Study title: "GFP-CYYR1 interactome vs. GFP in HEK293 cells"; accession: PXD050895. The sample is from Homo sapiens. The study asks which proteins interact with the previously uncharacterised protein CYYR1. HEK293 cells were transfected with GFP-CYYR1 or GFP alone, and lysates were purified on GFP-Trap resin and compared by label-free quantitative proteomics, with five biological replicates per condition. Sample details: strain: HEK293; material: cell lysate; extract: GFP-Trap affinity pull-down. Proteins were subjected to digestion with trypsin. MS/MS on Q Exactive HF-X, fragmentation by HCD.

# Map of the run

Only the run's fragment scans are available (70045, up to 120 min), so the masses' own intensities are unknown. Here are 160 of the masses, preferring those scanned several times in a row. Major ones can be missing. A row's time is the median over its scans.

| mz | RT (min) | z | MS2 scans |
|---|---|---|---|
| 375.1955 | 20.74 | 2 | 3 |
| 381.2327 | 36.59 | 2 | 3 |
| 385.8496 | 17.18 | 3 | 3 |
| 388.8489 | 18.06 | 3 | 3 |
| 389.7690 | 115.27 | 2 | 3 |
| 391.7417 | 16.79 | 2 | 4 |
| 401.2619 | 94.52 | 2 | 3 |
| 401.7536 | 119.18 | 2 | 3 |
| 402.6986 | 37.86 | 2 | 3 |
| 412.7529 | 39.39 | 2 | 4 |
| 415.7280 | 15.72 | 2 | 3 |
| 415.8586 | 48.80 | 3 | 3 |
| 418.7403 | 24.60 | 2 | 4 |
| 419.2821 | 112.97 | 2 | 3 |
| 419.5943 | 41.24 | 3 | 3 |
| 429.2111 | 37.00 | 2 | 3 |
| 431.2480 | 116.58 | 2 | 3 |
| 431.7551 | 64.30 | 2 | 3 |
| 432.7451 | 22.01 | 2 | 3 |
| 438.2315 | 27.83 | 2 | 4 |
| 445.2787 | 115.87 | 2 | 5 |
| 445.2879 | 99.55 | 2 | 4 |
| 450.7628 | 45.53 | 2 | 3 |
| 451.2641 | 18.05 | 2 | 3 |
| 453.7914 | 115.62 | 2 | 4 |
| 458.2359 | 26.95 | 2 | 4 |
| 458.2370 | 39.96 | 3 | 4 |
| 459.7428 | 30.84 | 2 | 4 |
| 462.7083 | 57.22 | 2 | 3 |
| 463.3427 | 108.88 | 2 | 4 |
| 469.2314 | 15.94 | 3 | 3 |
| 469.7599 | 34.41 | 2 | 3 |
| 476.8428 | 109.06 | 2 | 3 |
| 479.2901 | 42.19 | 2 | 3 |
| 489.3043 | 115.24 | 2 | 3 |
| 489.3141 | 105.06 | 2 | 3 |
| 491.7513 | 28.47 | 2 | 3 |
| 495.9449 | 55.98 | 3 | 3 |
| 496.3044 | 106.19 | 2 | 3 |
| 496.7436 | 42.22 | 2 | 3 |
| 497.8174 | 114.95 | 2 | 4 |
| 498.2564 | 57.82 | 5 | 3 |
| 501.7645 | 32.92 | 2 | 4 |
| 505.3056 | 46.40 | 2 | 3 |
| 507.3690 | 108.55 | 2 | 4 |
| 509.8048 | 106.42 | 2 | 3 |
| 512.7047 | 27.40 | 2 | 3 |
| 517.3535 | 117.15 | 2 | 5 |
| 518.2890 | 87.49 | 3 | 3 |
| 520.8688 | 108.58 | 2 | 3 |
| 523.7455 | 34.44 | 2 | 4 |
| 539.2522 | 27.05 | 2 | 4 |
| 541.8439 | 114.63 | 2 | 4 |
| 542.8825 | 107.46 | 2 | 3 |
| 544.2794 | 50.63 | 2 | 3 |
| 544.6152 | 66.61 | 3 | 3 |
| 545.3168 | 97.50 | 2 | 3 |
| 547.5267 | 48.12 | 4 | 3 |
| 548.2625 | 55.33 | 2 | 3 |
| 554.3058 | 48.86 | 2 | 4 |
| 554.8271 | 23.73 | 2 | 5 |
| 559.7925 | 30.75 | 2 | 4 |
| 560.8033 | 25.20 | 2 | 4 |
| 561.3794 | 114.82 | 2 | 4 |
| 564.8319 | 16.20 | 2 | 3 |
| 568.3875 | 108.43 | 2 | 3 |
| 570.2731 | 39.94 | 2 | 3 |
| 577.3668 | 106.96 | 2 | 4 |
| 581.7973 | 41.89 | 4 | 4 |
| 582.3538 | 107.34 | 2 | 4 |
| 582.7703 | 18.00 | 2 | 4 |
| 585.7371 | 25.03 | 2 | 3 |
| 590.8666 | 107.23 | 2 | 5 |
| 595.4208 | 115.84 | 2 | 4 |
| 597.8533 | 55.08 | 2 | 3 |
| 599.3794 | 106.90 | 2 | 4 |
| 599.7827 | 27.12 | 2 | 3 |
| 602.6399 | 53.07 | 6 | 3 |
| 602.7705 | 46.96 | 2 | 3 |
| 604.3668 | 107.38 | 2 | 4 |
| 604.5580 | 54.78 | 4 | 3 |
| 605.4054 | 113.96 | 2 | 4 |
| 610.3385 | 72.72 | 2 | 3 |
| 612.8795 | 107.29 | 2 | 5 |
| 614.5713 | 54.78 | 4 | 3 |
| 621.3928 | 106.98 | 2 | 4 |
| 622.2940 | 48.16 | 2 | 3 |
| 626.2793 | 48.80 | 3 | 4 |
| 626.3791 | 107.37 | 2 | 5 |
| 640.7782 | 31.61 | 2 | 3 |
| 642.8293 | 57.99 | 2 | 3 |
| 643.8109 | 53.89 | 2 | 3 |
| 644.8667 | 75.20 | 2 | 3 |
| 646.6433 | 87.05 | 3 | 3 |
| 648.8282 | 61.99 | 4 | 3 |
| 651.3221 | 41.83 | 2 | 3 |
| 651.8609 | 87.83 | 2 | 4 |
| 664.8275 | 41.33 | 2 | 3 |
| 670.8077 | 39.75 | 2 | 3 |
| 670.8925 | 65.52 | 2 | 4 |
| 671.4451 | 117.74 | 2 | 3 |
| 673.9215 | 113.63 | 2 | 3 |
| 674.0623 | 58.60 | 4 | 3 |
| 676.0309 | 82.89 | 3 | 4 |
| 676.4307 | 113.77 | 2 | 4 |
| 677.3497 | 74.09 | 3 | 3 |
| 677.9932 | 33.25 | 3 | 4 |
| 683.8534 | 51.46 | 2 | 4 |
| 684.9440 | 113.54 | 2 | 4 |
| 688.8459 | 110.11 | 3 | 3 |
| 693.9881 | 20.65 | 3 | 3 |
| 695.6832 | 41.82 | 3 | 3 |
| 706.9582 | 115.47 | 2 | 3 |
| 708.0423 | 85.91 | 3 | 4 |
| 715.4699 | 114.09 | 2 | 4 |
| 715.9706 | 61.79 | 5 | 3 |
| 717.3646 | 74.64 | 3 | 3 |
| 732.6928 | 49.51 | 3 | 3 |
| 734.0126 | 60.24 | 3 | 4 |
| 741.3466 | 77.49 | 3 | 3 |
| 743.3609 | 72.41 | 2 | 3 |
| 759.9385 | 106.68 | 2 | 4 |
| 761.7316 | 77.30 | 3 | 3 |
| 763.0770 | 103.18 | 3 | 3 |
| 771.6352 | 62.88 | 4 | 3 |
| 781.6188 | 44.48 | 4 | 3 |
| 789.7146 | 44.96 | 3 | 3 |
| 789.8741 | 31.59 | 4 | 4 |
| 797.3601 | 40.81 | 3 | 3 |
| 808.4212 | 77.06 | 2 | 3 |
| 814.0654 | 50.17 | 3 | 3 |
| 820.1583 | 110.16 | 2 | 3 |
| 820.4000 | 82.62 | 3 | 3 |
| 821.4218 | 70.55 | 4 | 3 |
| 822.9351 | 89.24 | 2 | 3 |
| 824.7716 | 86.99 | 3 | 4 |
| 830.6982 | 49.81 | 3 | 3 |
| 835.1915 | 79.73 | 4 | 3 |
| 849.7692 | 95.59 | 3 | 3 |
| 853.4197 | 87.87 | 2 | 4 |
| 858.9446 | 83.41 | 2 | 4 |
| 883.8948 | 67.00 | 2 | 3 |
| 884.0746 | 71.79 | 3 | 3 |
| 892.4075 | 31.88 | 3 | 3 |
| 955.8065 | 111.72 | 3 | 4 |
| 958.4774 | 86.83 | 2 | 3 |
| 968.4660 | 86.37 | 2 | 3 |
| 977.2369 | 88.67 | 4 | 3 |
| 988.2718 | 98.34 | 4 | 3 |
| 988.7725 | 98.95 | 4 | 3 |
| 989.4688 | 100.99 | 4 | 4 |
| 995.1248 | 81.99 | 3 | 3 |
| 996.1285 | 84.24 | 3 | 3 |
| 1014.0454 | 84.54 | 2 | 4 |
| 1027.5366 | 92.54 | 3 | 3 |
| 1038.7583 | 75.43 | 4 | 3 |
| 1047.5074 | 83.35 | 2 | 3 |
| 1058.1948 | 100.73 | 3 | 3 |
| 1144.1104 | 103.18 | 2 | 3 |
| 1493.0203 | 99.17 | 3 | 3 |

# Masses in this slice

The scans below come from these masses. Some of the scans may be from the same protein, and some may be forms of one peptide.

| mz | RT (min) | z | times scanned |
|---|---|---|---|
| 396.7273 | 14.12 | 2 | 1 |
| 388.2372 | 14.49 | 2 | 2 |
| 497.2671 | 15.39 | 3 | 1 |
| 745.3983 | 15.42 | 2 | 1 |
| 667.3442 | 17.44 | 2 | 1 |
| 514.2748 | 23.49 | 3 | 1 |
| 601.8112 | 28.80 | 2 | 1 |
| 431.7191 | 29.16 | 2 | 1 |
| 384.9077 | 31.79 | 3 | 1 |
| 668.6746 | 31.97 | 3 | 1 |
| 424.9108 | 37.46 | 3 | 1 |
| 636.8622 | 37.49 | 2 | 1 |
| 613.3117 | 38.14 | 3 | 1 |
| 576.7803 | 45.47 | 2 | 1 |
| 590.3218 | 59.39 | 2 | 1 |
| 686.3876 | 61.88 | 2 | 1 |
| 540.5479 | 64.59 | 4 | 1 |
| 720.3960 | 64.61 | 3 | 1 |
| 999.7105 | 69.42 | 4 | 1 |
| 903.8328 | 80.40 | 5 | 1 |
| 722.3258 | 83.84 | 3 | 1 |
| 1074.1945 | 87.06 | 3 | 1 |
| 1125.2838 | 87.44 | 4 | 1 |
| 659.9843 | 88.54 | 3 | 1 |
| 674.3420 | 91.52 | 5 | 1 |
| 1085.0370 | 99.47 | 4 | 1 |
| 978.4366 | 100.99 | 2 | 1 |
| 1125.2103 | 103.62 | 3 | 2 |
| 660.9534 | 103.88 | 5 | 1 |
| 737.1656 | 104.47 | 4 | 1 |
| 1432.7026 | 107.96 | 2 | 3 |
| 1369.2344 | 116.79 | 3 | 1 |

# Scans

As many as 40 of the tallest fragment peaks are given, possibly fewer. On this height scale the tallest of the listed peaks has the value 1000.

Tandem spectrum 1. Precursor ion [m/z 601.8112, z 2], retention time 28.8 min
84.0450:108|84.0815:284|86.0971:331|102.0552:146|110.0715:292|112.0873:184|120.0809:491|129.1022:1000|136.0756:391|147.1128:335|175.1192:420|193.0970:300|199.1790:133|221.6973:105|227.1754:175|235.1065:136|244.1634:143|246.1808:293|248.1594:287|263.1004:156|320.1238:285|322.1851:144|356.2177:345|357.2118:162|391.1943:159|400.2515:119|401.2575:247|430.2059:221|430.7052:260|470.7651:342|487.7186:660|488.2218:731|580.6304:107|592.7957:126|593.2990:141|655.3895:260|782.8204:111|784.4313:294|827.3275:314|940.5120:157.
Fragment matches:
147.1128 y1
244.1634 y2
655.3895 y6
784.4313 y7
940.5120 y9
470.7651 y9^2+
263.1004 b2
320.1238 b3
129.1022 y1-18
235.1065 a2
593.2990 precursor-17^2+
84.0450 E-18 immonium
84.0815 K-17 immonium
102.0552 E immonium
112.0873 R-17 immonium
120.0809 F immonium
Assignment: FDGVEGPRTPK 99%
Source protein: La-related protein 1 (LARP1, Q6PKG0)

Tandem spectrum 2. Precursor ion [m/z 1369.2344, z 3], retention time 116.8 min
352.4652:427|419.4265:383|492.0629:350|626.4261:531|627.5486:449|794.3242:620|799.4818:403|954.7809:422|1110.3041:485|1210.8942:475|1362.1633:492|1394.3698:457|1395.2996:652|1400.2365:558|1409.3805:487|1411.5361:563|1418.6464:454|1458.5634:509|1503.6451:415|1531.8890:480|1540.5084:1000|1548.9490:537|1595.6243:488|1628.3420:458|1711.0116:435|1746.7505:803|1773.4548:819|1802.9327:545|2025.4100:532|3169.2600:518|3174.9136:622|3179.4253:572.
Fragment matches: nothing assigned
Assignment: not identified

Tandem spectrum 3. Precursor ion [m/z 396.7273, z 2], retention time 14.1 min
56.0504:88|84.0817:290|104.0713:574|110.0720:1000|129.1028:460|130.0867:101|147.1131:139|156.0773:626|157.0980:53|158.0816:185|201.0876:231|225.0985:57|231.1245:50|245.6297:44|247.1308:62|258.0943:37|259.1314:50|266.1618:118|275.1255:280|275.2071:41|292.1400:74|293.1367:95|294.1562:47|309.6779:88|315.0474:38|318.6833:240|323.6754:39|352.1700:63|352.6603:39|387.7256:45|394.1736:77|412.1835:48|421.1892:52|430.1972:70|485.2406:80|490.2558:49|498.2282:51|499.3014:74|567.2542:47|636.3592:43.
Fragment matches:
147.1131 y1
275.2071 y2
499.3014 y4
636.3592 y5
318.6833 y5^2+
157.0980 b2
294.1562 b3
323.6754 b6^2+
130.0867 y1-17
309.6779 y5-18^2+
129.1028 a2
266.1618 a3
387.7256 precursor-18^2+
225.0985 HS internal
490.2558 HSHK internal
84.0817 K-17 immonium
110.0720 H immonium
Assignment: GVHSHKK 95%
Source protein: Large ribosomal subunit protein uL23 (RPL23A, P62750)

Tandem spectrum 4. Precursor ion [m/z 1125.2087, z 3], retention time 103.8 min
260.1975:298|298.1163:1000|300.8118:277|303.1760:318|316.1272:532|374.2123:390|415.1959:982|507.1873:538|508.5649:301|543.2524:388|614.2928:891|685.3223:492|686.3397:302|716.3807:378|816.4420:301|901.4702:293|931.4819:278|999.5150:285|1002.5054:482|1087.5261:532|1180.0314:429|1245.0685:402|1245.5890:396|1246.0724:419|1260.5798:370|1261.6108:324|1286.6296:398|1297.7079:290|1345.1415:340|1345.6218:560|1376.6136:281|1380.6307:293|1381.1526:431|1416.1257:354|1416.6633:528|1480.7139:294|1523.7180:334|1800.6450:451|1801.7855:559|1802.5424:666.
Fragment matches:
303.1760 y2
374.2123 y3
816.4420 y7
931.4819 y8
1002.5054 y9
1260.5798 y11
1245.0685 y23^2+
1345.1415 y25^2+
316.1272 b2
415.1959 b3
543.2524 b4
614.2928 b5
685.3223 b6
1180.0314 y22-17^2+
298.1163 b2-18
Assignment: (+42.01)-SWVQAASLIQGPGDKGDVFDEEADESLLAQR 90%
Source protein: Protein YAE1 homolog (YAE1, Q9NRH1)

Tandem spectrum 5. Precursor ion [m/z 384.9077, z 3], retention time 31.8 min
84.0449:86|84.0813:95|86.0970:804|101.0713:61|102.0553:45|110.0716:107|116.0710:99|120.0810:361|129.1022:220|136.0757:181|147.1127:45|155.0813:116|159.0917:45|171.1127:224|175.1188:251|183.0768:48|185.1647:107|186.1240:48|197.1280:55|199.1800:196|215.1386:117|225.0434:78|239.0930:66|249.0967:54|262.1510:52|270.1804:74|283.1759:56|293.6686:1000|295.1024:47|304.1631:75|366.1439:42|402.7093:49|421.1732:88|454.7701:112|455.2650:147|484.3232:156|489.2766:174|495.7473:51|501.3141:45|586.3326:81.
Fragment matches:
175.1188 y1
484.3232 y4
454.7701 y8-18^2+
455.2650 y8-17^2+
199.1800 a2
84.0449 E-18 immonium
84.0813 K-17 immonium
86.0970 L/I immonium
101.0713 Q immonium
102.0553 E immonium
Assignment: LLQGKEPVIR 60%
Source protein: Lipase maturation factor 2 (LMF2, Q9BU23), if the peptide is right

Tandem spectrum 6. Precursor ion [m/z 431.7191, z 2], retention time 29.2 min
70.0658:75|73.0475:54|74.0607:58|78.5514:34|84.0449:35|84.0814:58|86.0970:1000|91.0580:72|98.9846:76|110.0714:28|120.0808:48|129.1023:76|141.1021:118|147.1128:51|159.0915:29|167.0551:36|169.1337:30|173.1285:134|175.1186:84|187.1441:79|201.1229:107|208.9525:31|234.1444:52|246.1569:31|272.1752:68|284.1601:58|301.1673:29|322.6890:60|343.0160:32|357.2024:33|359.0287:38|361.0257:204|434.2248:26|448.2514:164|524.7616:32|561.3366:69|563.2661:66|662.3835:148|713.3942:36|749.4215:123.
Fragment matches:
147.1128 y1
234.1444 y2
434.2248 y4
563.2661 y5
129.1023 y1-18
272.1752 a2
84.0449 E-18 immonium
84.0814 K-17 immonium
86.0970 L/I immonium
159.0915 W immonium
Assignment: LWEAESK 95%
Source protein: Protein Mis18-alpha (MIS18A, Q9NYP9)

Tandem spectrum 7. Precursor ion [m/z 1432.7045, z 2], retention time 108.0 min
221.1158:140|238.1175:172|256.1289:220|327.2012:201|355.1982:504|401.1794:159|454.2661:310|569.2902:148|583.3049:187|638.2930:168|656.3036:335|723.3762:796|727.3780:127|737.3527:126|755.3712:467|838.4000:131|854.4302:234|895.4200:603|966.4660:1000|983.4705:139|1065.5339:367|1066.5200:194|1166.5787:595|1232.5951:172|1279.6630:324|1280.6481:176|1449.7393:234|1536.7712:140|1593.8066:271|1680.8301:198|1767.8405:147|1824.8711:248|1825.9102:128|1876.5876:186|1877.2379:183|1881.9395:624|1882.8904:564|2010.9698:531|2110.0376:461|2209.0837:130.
Fragment matches: nothing assigned
Assignment: none found

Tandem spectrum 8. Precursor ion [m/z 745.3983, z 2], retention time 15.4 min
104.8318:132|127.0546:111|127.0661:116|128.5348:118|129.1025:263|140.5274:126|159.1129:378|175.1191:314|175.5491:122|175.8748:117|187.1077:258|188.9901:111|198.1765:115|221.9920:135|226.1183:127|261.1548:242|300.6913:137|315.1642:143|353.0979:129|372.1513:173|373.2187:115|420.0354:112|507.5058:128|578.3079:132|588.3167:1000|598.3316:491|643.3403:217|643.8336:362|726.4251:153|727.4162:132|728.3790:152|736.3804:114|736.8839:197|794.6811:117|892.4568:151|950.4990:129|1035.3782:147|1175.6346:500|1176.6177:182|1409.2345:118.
Fragment matches:
175.1191 y1
373.2187 y3
598.3316 y5
726.4251 y6
1175.6346 y10
588.3167 y10^2+
187.1077 b2
315.1642 b3
892.4568 b8
643.3403 y11-18^2+
643.8336 y11-17^2+
159.1129 a2
736.3804 precursor-18^2+
736.8839 precursor-17^2+
226.1183 QP internal
578.3079 PQSHK internal
Assignment: SVQPQSHKPQPTR 99%
Source protein: La-related protein 1 (LARP1, Q6PKG0)

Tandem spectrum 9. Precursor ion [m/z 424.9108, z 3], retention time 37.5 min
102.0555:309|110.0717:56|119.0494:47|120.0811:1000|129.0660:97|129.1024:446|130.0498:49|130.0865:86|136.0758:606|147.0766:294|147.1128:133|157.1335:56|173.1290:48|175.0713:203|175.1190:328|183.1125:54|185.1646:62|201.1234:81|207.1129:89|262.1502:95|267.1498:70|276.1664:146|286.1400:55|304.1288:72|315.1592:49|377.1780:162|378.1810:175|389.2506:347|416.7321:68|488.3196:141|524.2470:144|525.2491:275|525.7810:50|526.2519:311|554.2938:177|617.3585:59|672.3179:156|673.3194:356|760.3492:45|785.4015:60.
Fragment matches:
175.1190 y1
276.1664 y2
389.2506 y3
488.3196 y4
617.3585 y5
785.4015 b7
102.0555 E immonium
Assignment: IKGVEEEVLTR 99%
Source protein: Coiled-coil domain-containing protein 138 (CCDC138, Q96M89)

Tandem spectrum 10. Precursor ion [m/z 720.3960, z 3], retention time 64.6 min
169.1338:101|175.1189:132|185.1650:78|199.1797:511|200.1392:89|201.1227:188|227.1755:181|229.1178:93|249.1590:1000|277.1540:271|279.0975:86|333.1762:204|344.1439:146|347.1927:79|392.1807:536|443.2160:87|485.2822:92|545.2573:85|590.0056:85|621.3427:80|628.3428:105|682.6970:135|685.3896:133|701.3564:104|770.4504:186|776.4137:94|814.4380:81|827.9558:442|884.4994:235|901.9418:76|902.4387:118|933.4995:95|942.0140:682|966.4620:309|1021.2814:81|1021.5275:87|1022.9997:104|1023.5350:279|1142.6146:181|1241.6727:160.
Fragment matches:
333.1762 y3
545.2573 y5
701.3564 y6
814.4380 y7
1142.6146 y10
1241.6727 y11
621.3427 y11^2+
685.3896 y12^2+
770.4504 y14^2+
827.9558 y15^2+
884.4994 y16^2+
590.0056 y16^3+
942.0140 y17^2+
628.3428 y17^3+
1023.5350 y18^2+
682.6970 y18^3+
277.1540 b2
392.1807 b3
933.4995 b17-18^2+
249.1590 a2
199.1797 LI-28 internal
200.1392 AK internal
201.1227 DI-28 internal
227.1755 LI internal
229.1178 DI internal
279.0975 YD internal
344.1439 DID internal
443.2160 DIDV internal
Assignment: LYDIDVAKVNTLIRPDGEK 99%
Source protein: Large ribosomal subunit protein uL23 (RPL23A, P62750)

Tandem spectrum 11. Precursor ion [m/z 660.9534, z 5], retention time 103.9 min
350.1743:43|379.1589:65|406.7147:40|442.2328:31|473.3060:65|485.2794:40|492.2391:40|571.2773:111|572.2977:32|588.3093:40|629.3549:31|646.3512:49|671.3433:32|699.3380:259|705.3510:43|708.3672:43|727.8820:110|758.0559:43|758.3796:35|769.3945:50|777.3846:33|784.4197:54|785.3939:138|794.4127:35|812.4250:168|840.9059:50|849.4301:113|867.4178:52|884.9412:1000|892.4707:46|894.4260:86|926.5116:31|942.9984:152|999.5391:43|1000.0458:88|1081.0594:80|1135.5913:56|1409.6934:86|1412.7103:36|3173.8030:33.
Fragment matches:
473.3060 y4
1409.6934 y12
705.3510 y12^2+
769.3945 y13^2+
892.4707 y15^2+
942.9984 y16^2+
999.5391 y17^2+
1081.0594 y18^2+
442.2328 b4
571.2773 b5
699.3380 b6
350.1743 b6^2+
812.4250 b7
406.7147 b7^2+
794.4127 b7-18
671.3433 a6
379.1589 SQY internal
492.2391 LSQY internal
1000.0458 y17^2+ 13C
Assignment: GRDLEQILSQYITFVKPAFEEFCLPTKK 90%
Source protein: Uridine-cytidine kinase 2 (UCK2, Q9BZX2)

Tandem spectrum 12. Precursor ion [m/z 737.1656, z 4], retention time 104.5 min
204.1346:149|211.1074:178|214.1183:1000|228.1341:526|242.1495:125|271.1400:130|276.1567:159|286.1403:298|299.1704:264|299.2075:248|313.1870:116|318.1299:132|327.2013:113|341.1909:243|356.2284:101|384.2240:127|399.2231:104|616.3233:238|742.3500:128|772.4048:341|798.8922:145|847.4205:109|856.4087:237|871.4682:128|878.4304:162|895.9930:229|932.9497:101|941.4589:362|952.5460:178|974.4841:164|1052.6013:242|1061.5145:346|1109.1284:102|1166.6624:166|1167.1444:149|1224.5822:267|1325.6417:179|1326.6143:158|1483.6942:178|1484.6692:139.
Fragment matches:
276.1567 y2
895.9930 y16^2+
952.5460 y17^2+
1052.6013 y19^2+
1109.1284 y20^2+
1166.6624 y21^2+
228.1341 b2
299.1704 b3
211.1074 b2-17
313.1870 QAL internal
318.1299 TTD internal
Assignment: VQALTTDISLIFAALKDSKVVEIVDEK 90%
Source protein: La-related protein 1 (LARP1, Q6PKG0)

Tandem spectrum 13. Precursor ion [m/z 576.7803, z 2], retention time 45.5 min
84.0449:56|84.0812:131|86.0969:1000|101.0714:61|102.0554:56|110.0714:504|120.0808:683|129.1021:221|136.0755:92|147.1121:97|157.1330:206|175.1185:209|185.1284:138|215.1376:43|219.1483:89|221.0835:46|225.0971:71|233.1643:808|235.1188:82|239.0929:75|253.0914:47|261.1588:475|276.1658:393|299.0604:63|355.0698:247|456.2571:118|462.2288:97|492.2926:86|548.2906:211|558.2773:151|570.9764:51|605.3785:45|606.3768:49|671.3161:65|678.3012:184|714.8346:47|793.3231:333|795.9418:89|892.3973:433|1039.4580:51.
Fragment matches:
175.1185 y1
276.1658 y2
462.2288 y4
678.3012 y6
793.3231 y7
892.3973 y8
1039.4580 y9
261.1588 b2
233.1643 a2
86.0969 L/I immonium
120.0808 F immonium
Assignment: LFVDTDADTR 99%
Source protein: Uridine-cytidine kinase 2 (UCK2, Q9BZX2)

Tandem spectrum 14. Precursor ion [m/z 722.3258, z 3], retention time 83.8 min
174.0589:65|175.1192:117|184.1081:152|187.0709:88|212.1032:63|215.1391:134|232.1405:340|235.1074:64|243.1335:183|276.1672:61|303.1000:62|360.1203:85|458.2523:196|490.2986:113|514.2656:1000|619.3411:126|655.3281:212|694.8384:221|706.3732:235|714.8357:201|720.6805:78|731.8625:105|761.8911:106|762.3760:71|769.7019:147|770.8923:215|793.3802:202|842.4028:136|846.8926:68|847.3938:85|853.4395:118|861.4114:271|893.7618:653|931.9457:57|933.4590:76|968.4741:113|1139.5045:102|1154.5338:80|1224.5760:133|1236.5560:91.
Fragment matches:
933.4590 y8
731.8625 y13^2+
846.8926 y15^2+
931.9457 y17^2+
174.0589 b1
303.1000 b2
360.1203 b3
694.8384 y12-17^2+
847.3938 y15^2+ 13C
Assignment: (+42.01)-MEGLDDGPDFLSEEDRGLK 90%
Source protein: Sorting nexin-6 (SNX6, Q9UNH7)
Probable second peptide in the scan: IEIESFYEGEDFSETLTR [z=3] - y1 175.1192, b2 243.1335, y2 276.1672, y4 490.2986, y5 619.3411, y6 706.3732, y7 853.4395, y8 968.4741, y10 1154.5338

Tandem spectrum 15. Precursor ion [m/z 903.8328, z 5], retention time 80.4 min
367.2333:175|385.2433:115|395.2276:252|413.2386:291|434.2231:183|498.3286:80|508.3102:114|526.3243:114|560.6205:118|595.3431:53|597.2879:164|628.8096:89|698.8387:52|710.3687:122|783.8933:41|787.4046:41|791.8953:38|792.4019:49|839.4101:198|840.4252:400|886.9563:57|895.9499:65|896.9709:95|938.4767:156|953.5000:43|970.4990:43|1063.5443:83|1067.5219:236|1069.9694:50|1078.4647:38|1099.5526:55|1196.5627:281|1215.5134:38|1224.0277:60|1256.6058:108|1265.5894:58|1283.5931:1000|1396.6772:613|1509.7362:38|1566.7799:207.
Fragment matches:
791.8953 y14^2+
840.4252 y15^2+
560.6205 y15^3+
896.9709 y16^2+
953.5000 y17^2+
1063.5443 y19^2+
787.4046 y21^3+
1078.4647 b17^2+
1224.0277 b20^2+
1396.6772 y12-18
698.8387 y12-18^2+
1069.9694 b17-17^2+
1215.5134 b20-17^2+
792.4019 y14^2+ 13C
Assignment: QHEEFIWLHDSFVENEDYAGYIIPPAPPRPDFDASREK 60%
Source protein: Sorting nexin-6 (SNX6, Q9UNH7), if the peptide is right

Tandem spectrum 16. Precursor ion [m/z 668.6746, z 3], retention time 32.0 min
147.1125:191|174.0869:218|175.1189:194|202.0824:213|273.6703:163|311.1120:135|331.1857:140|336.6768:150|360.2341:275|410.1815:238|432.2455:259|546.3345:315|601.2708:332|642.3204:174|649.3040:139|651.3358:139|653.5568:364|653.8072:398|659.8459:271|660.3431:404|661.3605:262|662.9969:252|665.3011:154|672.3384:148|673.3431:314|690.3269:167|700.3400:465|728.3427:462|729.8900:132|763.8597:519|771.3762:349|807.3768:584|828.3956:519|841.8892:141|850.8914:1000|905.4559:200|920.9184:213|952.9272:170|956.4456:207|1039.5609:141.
Fragment matches:
147.1125 y1
432.2455 y4
690.3269 y6
905.4559 y8
673.3431 y12^2+
729.8900 y13^2+
202.0824 b2
174.0869 a2
662.9969 precursor-17^3+
Assignment: NSSEKLPTELSKEEPSTK 90%
Source protein: Coilin (COIL, P38432)

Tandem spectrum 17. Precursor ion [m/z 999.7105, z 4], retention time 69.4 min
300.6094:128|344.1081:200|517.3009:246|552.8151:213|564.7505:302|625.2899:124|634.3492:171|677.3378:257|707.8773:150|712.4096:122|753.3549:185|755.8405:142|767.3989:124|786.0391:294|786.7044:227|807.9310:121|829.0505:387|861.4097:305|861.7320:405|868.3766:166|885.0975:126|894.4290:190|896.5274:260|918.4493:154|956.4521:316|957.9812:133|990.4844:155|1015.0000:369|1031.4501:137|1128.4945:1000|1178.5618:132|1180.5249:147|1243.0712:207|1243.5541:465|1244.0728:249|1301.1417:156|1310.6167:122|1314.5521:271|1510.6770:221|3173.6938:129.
Fragment matches:
625.2899 y5
753.3549 y6
868.3766 y7
1031.4501 y8
1128.4945 y9
564.7505 y9^2+
1314.5521 y11
1510.6770 y13
755.8405 y13^2+
712.4096 b7
896.5274 b9
517.3009 b10^2+
552.8151 b11^2+
634.3492 b12^2+
707.8773 b13^2+
1015.0000 b18^2+
1178.5618 b21^2+
786.0391 b21^3+
1243.0712 b22^2+
829.0505 b22^3+
861.4097 b23^3+
894.4290 b24^3+
956.4521 b26^3+
Assignment: RITAAQALAHAYFAQYHDPDDEPVADPYDQSFESR selected as M+1 90%
Source protein: Mitogen-activated protein kinase 14 (MAPK14, Q16539)

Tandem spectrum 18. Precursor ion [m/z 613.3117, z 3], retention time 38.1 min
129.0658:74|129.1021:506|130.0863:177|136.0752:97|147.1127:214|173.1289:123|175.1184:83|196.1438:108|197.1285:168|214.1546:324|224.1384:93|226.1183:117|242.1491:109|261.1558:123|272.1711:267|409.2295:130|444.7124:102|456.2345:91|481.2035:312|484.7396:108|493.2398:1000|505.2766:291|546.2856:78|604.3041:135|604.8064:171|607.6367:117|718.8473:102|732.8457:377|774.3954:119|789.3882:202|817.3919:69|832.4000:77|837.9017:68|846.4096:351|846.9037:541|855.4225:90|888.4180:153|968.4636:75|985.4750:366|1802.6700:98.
Fragment matches:
147.1127 y1
261.1558 y2
888.4180 b7
444.7124 b7^2+
732.8457 b11^2+
789.3882 b12^2+
846.4096 b13^2+
129.1021 y1-18
130.0863 y1-17
837.9017 b13-17^2+
607.6367 precursor-17^3+
136.0752 Y immonium
846.9037 b13^2+ 13C
Assignment: (+42.01)-SQERPTFYRQELNK 90%
Source protein: Mitogen-activated protein kinase 14 (MAPK14, Q16539)

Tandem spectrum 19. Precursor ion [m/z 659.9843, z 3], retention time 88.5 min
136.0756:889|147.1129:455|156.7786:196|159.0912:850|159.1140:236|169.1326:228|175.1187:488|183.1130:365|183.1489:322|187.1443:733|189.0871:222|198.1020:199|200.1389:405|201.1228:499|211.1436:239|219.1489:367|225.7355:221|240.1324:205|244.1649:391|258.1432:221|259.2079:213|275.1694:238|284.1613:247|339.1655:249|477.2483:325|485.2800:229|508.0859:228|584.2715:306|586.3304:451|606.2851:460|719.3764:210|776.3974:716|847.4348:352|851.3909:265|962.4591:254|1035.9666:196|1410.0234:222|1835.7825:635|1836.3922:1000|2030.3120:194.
Fragment matches:
147.1129 y1
275.1694 y2
477.2483 y4
719.3764 y6
776.3974 y7
847.4348 y8
962.4591 y9
189.0871 b2
258.1432 y2-17
284.1613 b3-18
159.0912 W immonium
Assignment: TSLPAWSAAMDAGLEAMQK 99%
Source protein: Triokinase/FMN cyclase (TKFC, Q3LXA3)

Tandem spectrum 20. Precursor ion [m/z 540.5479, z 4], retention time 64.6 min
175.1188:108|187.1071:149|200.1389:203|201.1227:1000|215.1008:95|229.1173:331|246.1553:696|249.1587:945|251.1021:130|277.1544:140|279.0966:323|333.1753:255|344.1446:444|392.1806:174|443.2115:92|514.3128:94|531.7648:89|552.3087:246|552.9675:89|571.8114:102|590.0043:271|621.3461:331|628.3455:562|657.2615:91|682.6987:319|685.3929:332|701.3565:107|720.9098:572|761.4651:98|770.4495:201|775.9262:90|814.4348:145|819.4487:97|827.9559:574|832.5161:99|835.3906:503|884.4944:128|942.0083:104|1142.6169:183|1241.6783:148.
The same neutral mass as scan 10, at another charge and at about the same time. Shared peaks include that scan's y12^2+, y14^2+, y15^2+, y16^2+, y16^3+, y17^2+, y17^3+ and y18^3+.
Fragment matches:
333.1753 y3
701.3565 y6
814.4348 y7
1142.6169 y10
571.8114 y10^2+
1241.6783 y11
621.3461 y11^2+
685.3929 y12^2+
720.9098 y13^2+
770.4495 y14^2+
827.9559 y15^2+
552.3087 y15^3+
884.4944 y16^2+
590.0043 y16^3+
942.0083 y17^2+
628.3455 y17^3+
682.6987 y18^3+
277.1544 b2
392.1806 b3
819.4487 y15-17^2+
249.1587 a2
187.1071 DV-28 internal
200.1389 AK internal
201.1227 DI-28 internal
215.1008 DV internal
229.1173 DI internal
251.1021 YD-28 internal
279.0966 YD internal
344.1446 DID internal
443.2115 DIDV internal
Assignment: LYDIDVAKVNTLIRPDGEK 99%
Source protein: Large ribosomal subunit protein uL23 (RPL23A, P62750)

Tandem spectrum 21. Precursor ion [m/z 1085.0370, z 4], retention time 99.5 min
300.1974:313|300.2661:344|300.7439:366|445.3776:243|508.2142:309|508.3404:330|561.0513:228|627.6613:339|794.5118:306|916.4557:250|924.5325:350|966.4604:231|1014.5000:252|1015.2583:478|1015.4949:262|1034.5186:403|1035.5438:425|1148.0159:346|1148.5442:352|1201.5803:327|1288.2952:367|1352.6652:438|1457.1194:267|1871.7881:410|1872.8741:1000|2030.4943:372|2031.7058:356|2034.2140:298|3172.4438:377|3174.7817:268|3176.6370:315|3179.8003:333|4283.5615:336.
Fragment matches: nothing assigned
Assignment: unidentified

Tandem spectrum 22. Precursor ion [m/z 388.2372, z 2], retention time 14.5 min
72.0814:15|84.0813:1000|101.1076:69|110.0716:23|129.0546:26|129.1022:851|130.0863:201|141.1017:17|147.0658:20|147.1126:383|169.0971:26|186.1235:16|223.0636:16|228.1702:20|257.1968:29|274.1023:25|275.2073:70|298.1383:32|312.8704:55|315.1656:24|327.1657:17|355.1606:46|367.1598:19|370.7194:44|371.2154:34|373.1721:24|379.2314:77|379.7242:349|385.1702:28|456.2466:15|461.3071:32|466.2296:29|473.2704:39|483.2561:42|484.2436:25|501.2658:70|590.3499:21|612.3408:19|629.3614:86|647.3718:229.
Fragment matches:
147.1126 y1
275.2073 y2
461.3071 y4
590.3499 y5
647.3718 y6
186.1235 b2
315.1656 b3
501.2658 b5
629.3614 b6
129.1022 y1-18
130.0863 y1-17
257.1968 y2-18
169.0971 b2-17
298.1383 b3-17
385.1702 b4-17
483.2561 b5-18
484.2436 b5-17
101.1076 a1
473.2704 a5
379.2314 precursor-18^2+
379.7242 precursor-17^2+
228.1702 VK internal
274.1023 GES internal
373.1721 GESV internal
72.0814 V immonium
84.0813 K-17 immonium
Assignment: KGESVKK 99%
Source protein: Poly(rC)-binding protein 2 (PCBP2, Q15366)

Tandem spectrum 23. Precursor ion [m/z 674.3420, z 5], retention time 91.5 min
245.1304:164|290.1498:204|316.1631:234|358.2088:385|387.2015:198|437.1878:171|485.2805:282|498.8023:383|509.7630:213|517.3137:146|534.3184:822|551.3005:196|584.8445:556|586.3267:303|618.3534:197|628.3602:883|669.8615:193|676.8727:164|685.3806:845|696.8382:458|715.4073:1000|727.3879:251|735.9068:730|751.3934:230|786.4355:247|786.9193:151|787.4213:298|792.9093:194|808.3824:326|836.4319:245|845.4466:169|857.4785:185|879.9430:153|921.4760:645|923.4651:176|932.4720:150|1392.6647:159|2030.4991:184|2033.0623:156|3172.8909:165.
Fragment matches:
498.8023 y9^2+
534.3184 y10^2+
584.8445 y11^2+
628.3602 y12^2+
685.3806 y13^2+
735.9068 y14^2+
290.1498 b3
437.1878 b4
1392.6647 b12
696.8382 b12^2+
676.8727 y13-17^2+
727.3879 y14-17^2+
792.9093 y15-17^2+
836.4319 y16-17^2+
879.9430 y17-17^2+
923.4651 y18-17^2+
Assignment: AFAM(+15.99)IIDKLEEDISSSMTNSTAASRPPVTLR 90%
Source protein: Poly(rC)-binding protein 2 (PCBP2, Q15366)
Probable second peptide in the scan: LPVDYYGIPFAAPTALASR [z=3] - y6 618.3534, y7 715.4073, b7 808.3824, y9 857.4785, b8 921.4760

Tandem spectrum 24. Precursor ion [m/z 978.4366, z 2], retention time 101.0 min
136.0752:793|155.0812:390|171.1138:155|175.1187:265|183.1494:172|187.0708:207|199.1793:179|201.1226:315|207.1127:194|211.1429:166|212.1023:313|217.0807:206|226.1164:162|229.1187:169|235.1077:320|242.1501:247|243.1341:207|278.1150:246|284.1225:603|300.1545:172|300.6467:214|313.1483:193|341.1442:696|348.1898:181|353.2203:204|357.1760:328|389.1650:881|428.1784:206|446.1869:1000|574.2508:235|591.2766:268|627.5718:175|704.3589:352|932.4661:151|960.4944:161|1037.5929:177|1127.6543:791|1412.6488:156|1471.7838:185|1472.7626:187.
Fragment matches:
389.1650 y4
446.1869 y5
574.2508 y6
235.1077 b2
348.1898 b3
591.2766 b5
704.3589 b6
932.4661 b8
217.0807 y2-18
428.1784 y5-18
207.1127 a2
212.1023 GPG internal
284.1225 PGE internal
341.1442 GPGE internal
357.1760 LQD internal
136.0752 Y immonium
Assignment: AYLQDLVEGMDFQGPGES 90%
Source protein: Interferon regulatory factor 3 (IRF3, Q14653)

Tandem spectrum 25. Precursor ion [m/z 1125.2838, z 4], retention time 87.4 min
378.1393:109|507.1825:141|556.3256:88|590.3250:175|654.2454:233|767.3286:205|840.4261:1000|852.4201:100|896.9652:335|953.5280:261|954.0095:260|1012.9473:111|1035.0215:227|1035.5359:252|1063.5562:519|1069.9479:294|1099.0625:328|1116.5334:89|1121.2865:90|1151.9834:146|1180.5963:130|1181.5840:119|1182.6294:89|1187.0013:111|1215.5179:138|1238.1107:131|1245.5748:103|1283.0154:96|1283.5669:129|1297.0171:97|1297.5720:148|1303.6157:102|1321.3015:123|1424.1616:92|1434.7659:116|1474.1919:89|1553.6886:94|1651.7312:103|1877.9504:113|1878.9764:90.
Fragment matches:
590.3250 y5
852.4201 y7
840.4261 y15^2+
896.9652 y16^2+
953.5280 y17^2+
1035.0215 y18^2+
1063.5562 y19^2+
1099.0625 y20^2+
1180.5963 y21^2+
1238.1107 y22^2+
1424.1616 y25^2+
378.1393 b3
507.1825 b4
654.2454 b5
767.3286 b6
1651.7312 b13
1069.9479 b17^2+
1187.0013 b19^2+
1215.5179 b20^2+
1303.6157 b33^3+
Assignment: (-17.03)-QHEEFIWLHDSFVENEDYAGYIIPPAPPRPDFDASREK 90%
Source protein: Sorting nexin-6 (SNX6, Q9UNH7)

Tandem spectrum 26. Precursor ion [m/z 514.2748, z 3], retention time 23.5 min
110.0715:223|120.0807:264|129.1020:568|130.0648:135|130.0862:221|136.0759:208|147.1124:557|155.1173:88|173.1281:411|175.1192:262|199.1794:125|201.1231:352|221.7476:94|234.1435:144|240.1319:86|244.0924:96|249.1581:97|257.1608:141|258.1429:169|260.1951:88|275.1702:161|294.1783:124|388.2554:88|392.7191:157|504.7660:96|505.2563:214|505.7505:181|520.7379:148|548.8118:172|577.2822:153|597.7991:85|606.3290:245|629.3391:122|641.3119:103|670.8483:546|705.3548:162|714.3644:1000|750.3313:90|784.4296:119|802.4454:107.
Fragment matches:
147.1124 y1
275.1702 y2
388.2554 y3
548.8118 y9^2+
606.3290 y10^2+
670.8483 y11^2+
714.3644 y12^2+
201.1231 b2
520.7379 b9^2+
577.2822 b10^2+
129.1020 y1-18
130.0862 y1-17
257.1608 y2-18
258.1429 y2-17
705.3548 y12-18^2+
173.1281 a2
110.0715 H immonium
Assignment: LSEDSSRHQLLQK 99%
Source protein: Protein Mis18-alpha (MIS18A, Q9NYP9)

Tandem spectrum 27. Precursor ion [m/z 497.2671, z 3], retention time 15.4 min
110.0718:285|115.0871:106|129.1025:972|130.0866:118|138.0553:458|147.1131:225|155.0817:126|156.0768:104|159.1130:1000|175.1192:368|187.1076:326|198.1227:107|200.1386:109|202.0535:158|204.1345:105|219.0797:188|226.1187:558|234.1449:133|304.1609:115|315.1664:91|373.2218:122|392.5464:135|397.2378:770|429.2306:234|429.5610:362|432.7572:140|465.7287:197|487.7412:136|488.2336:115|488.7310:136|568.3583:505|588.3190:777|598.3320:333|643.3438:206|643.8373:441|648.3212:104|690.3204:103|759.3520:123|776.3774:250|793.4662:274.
Same neutral mass as scan 8, in a different charge state and at about the same time. Shared peaks include scan 8's b2, b3, y1, y3, y5 and y10^2+.
Fragment matches:
175.1192 y1
373.2218 y3
598.3320 y5
588.3190 y10^2+
392.5464 y10^3+
187.1076 b2
315.1664 b3
643.3438 y11-18^2+
643.8373 y11-17^2+
159.1130 a2
110.0718 H immonium
Assignment: SVQPQSHKPQPTR 90%
Source protein: La-related protein 1 (LARP1, Q6PKG0)

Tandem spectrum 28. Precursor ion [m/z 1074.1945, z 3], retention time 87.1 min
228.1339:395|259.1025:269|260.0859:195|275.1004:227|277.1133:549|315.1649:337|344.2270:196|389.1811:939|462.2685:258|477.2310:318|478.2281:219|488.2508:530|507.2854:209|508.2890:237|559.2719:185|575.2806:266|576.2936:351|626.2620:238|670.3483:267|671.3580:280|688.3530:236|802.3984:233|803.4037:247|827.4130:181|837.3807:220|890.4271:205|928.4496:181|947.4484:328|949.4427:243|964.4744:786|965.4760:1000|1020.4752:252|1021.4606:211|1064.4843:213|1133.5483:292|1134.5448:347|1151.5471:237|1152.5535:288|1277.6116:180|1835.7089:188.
Fragment matches:
1277.6116 y12
1064.4843 b18^2+
803.4037 y8-17
Assignment: HGLRQDAQQEDFGIFQAWAEATGAYVPGR selected as M+2 45%; alternatively VTFKDEPGEGSGVARSFYTAIAQAFLSNEK selected as M+1 5%
More than one sequence is compatible with the scan.
Source protein: Interferon regulatory factor 3 (IRF3, Q14653), if the peptide is right

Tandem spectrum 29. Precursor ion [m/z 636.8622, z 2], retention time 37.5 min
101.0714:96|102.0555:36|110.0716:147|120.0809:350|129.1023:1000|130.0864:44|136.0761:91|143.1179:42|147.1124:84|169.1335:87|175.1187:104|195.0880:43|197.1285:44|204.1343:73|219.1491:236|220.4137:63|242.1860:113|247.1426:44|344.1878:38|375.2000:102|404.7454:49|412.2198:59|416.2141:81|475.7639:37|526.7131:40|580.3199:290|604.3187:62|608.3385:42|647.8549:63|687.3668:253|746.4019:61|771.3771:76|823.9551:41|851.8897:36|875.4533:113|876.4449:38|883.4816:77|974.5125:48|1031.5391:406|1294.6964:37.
Fragment matches:
175.1187 y1
746.4019 y6
875.4533 y7
974.5125 y8
1031.5391 y9
580.3199 y10^2+
242.1860 b2
102.0555 E immonium
Assignment: IKGVEEEVLTR 99%
Source protein: Coiled-coil domain-containing protein 138 (CCDC138, Q96M89)
Probable second peptide in the scan: FVQLKPGEKPVPVDQTK [z=3] - y1 147.1124, b2 247.1426, b3 375.2000, y6 687.3668, y8 883.4816, y12 1294.6964

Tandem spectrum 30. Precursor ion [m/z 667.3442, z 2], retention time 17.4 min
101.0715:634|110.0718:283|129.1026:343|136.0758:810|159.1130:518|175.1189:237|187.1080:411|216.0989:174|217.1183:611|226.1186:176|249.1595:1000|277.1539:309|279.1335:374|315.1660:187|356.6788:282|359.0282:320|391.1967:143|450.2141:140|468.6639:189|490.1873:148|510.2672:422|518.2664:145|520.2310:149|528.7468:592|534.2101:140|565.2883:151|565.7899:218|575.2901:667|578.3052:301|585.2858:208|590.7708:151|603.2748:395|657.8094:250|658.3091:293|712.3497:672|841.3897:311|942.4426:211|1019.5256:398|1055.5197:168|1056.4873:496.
Fragment matches: nothing assigned
Assignment: no confident match

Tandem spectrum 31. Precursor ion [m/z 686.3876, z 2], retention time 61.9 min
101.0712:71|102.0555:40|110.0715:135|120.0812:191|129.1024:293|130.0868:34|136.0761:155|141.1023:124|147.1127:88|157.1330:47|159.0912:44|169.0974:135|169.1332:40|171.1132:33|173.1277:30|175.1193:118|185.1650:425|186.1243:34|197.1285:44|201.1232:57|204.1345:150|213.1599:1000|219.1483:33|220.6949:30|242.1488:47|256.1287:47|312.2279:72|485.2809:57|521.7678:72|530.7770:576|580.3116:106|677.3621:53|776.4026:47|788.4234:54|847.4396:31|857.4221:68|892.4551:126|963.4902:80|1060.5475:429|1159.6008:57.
Fragment matches:
147.1127 y1
204.1345 y2
677.3621 y7
892.4551 y9
963.4902 y10
1060.5475 y11
530.7770 y11^2+
1159.6008 y12
580.3116 y12^2+
213.1599 b2
312.2279 b3
129.1024 y1-18
130.0868 y1-17
186.1243 y2-18
521.7678 y11-18^2+
185.1650 a2
141.1023 PA-28 internal
169.0974 PA internal
169.1332 VP-28 internal
171.1132 IG internal
173.1277 SL-28 internal
197.1285 VP internal
201.1232 SL internal
256.1287 PAS internal
101.0712 Q immonium
Assignment: LVVPASQCGSLIGK 99%
Source protein: Poly(rC)-binding protein 2 (PCBP2, Q15366) (or a close relative)

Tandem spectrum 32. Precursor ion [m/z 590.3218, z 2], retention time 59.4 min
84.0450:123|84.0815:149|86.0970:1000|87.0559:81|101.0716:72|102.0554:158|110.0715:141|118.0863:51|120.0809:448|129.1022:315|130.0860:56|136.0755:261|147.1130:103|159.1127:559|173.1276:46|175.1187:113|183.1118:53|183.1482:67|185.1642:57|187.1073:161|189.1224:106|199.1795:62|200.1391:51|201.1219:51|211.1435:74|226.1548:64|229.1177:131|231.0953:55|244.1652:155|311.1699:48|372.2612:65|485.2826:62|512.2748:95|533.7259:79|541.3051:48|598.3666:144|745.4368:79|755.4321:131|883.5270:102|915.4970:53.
Fragment matches:
118.0863 y1
485.2826 b4
598.3666 b5
745.4368 b6
229.1177 y2-18
915.4970 b8-18
84.0450 E-18 immonium
86.0970 L/I immonium
101.0716 Q immonium
102.0554 E immonium
120.0809 F immonium
Assignment: RQSILFSTEV 90%
Source protein: Breakpoint cluster region protein (BCR, P11274)

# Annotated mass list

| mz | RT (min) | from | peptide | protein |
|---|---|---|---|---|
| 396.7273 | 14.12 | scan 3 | GVHSHKK | RPL23A |
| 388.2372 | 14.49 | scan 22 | KGESVKK | PCBP2 |
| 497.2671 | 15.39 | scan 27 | SVQPQSHKPQPTR | LARP1 |
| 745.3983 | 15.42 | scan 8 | SVQPQSHKPQPTR | LARP1 |
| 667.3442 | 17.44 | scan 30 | unknown | - |
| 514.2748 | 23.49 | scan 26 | LSEDSSRHQLLQK | MIS18A |
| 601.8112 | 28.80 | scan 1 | FDGVEGPRTPK | LARP1 |
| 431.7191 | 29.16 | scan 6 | LWEAESK | MIS18A |
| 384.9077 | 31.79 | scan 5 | LLQGKEPVIR (uncertain) | LMF2, if the peptide is right |
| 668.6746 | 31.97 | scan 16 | NSSEKLPTELSKEEPSTK | COIL |
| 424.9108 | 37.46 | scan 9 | IKGVEEEVLTR | CCDC138 |
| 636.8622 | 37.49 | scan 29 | IKGVEEEVLTR | CCDC138 |
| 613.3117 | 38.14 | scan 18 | (+42.01)-SQERPTFYRQELNK | MAPK14 |
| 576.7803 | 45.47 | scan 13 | LFVDTDADTR | UCK2 |
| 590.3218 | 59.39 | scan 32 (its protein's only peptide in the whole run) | RQSILFSTEV | BCR (rests on one peptide) |
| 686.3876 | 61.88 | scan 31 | LVVPASQCGSLIGK | PCBP2 (or a close relative) |
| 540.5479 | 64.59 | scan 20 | LYDIDVAKVNTLIRPDGEK | RPL23A |
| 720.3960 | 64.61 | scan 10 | LYDIDVAKVNTLIRPDGEK | RPL23A |
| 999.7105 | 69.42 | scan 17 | RITAAQALAHAYFAQYHDPDDEPVADPYDQSFESR selected as M+1 | MAPK14 |
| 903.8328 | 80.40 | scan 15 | QHEEFIWLHDSFVENEDYAGYIIPPAPPRPDFDASREK (uncertain) | SNX6, if the peptide is right |
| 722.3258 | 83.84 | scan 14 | (+42.01)-MEGLDDGPDFLSEEDRGLK | SNX6 |
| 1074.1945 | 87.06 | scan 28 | HGLRQDAQQEDFGIFQAWAEATGAYVPGR selected as M+2 (only a guess) | IRF3, if the peptide is right |
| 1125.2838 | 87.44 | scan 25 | (-17.03)-QHEEFIWLHDSFVENEDYAGYIIPPAPPRPDFDASREK | SNX6 |
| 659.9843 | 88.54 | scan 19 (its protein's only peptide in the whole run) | TSLPAWSAAMDAGLEAMQK | TKFC (rests on one peptide) |
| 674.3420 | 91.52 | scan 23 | AFAM(+15.99)IIDKLEEDISSSMTNSTAASRPPVTLR | PCBP2 |
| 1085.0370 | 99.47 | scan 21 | unknown | - |
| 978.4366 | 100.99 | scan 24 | AYLQDLVEGMDFQGPGES | IRF3 |
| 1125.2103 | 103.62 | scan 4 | (+42.01)-SWVQAASLIQGPGDKGDVFDEEADESLLAQR | YAE1 |
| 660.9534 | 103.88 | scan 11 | GRDLEQILSQYITFVKPAFEEFCLPTKK | UCK2 |
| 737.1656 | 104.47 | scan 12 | VQALTTDISLIFAALKDSKVVEIVDEK | LARP1 |
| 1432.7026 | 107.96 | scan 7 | unknown | - |
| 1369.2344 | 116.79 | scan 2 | unknown | - |

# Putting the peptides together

- Scans 1, 8, 12 and 27: 3 peptides of La-related protein 1 (LARP1, Q6PKG0). These scans cover residues 186-198, 368-378 and 447-473 of its 1096 residues.
- Scans 3, 10 and 20: 2 peptides of Large ribosomal subunit protein uL23 (RPL23A, P62750). These scans cover residues 31-37 and 116-134 of its 156 residues.
- Scans 6 and 26: 2 peptides of Protein Mis18-alpha (MIS18A, Q9NYP9). These scans cover residues 35-47 and 219-225 of its 233 residues.
- Scans 11 and 13: 2 peptides of Uridine-cytidine kinase 2 (UCK2, Q9BZX2). These scans cover residues 153-162 and 175-202 of its 261 residues.
- Scans 14 and 25: 2 peptides of Sorting nexin-6 (SNX6, Q9UNH7). These scans cover residues 2-20 and 69-106 of its 406 residues. Scan 15 may belong here too.
- Scans 17 and 18: 2 peptides of Mitogen-activated protein kinase 14 (MAPK14, Q16539). These scans cover residues 2-15 and 296-330 of its 360 residues.
- Scans 22, 23 and 31: 3 peptides of Poly(rC)-binding protein 2 (PCBP2, Q15366). These scans cover residues 32-38 and 71-115 of its 365 residues. 1 of the peptides could also come from a close relative.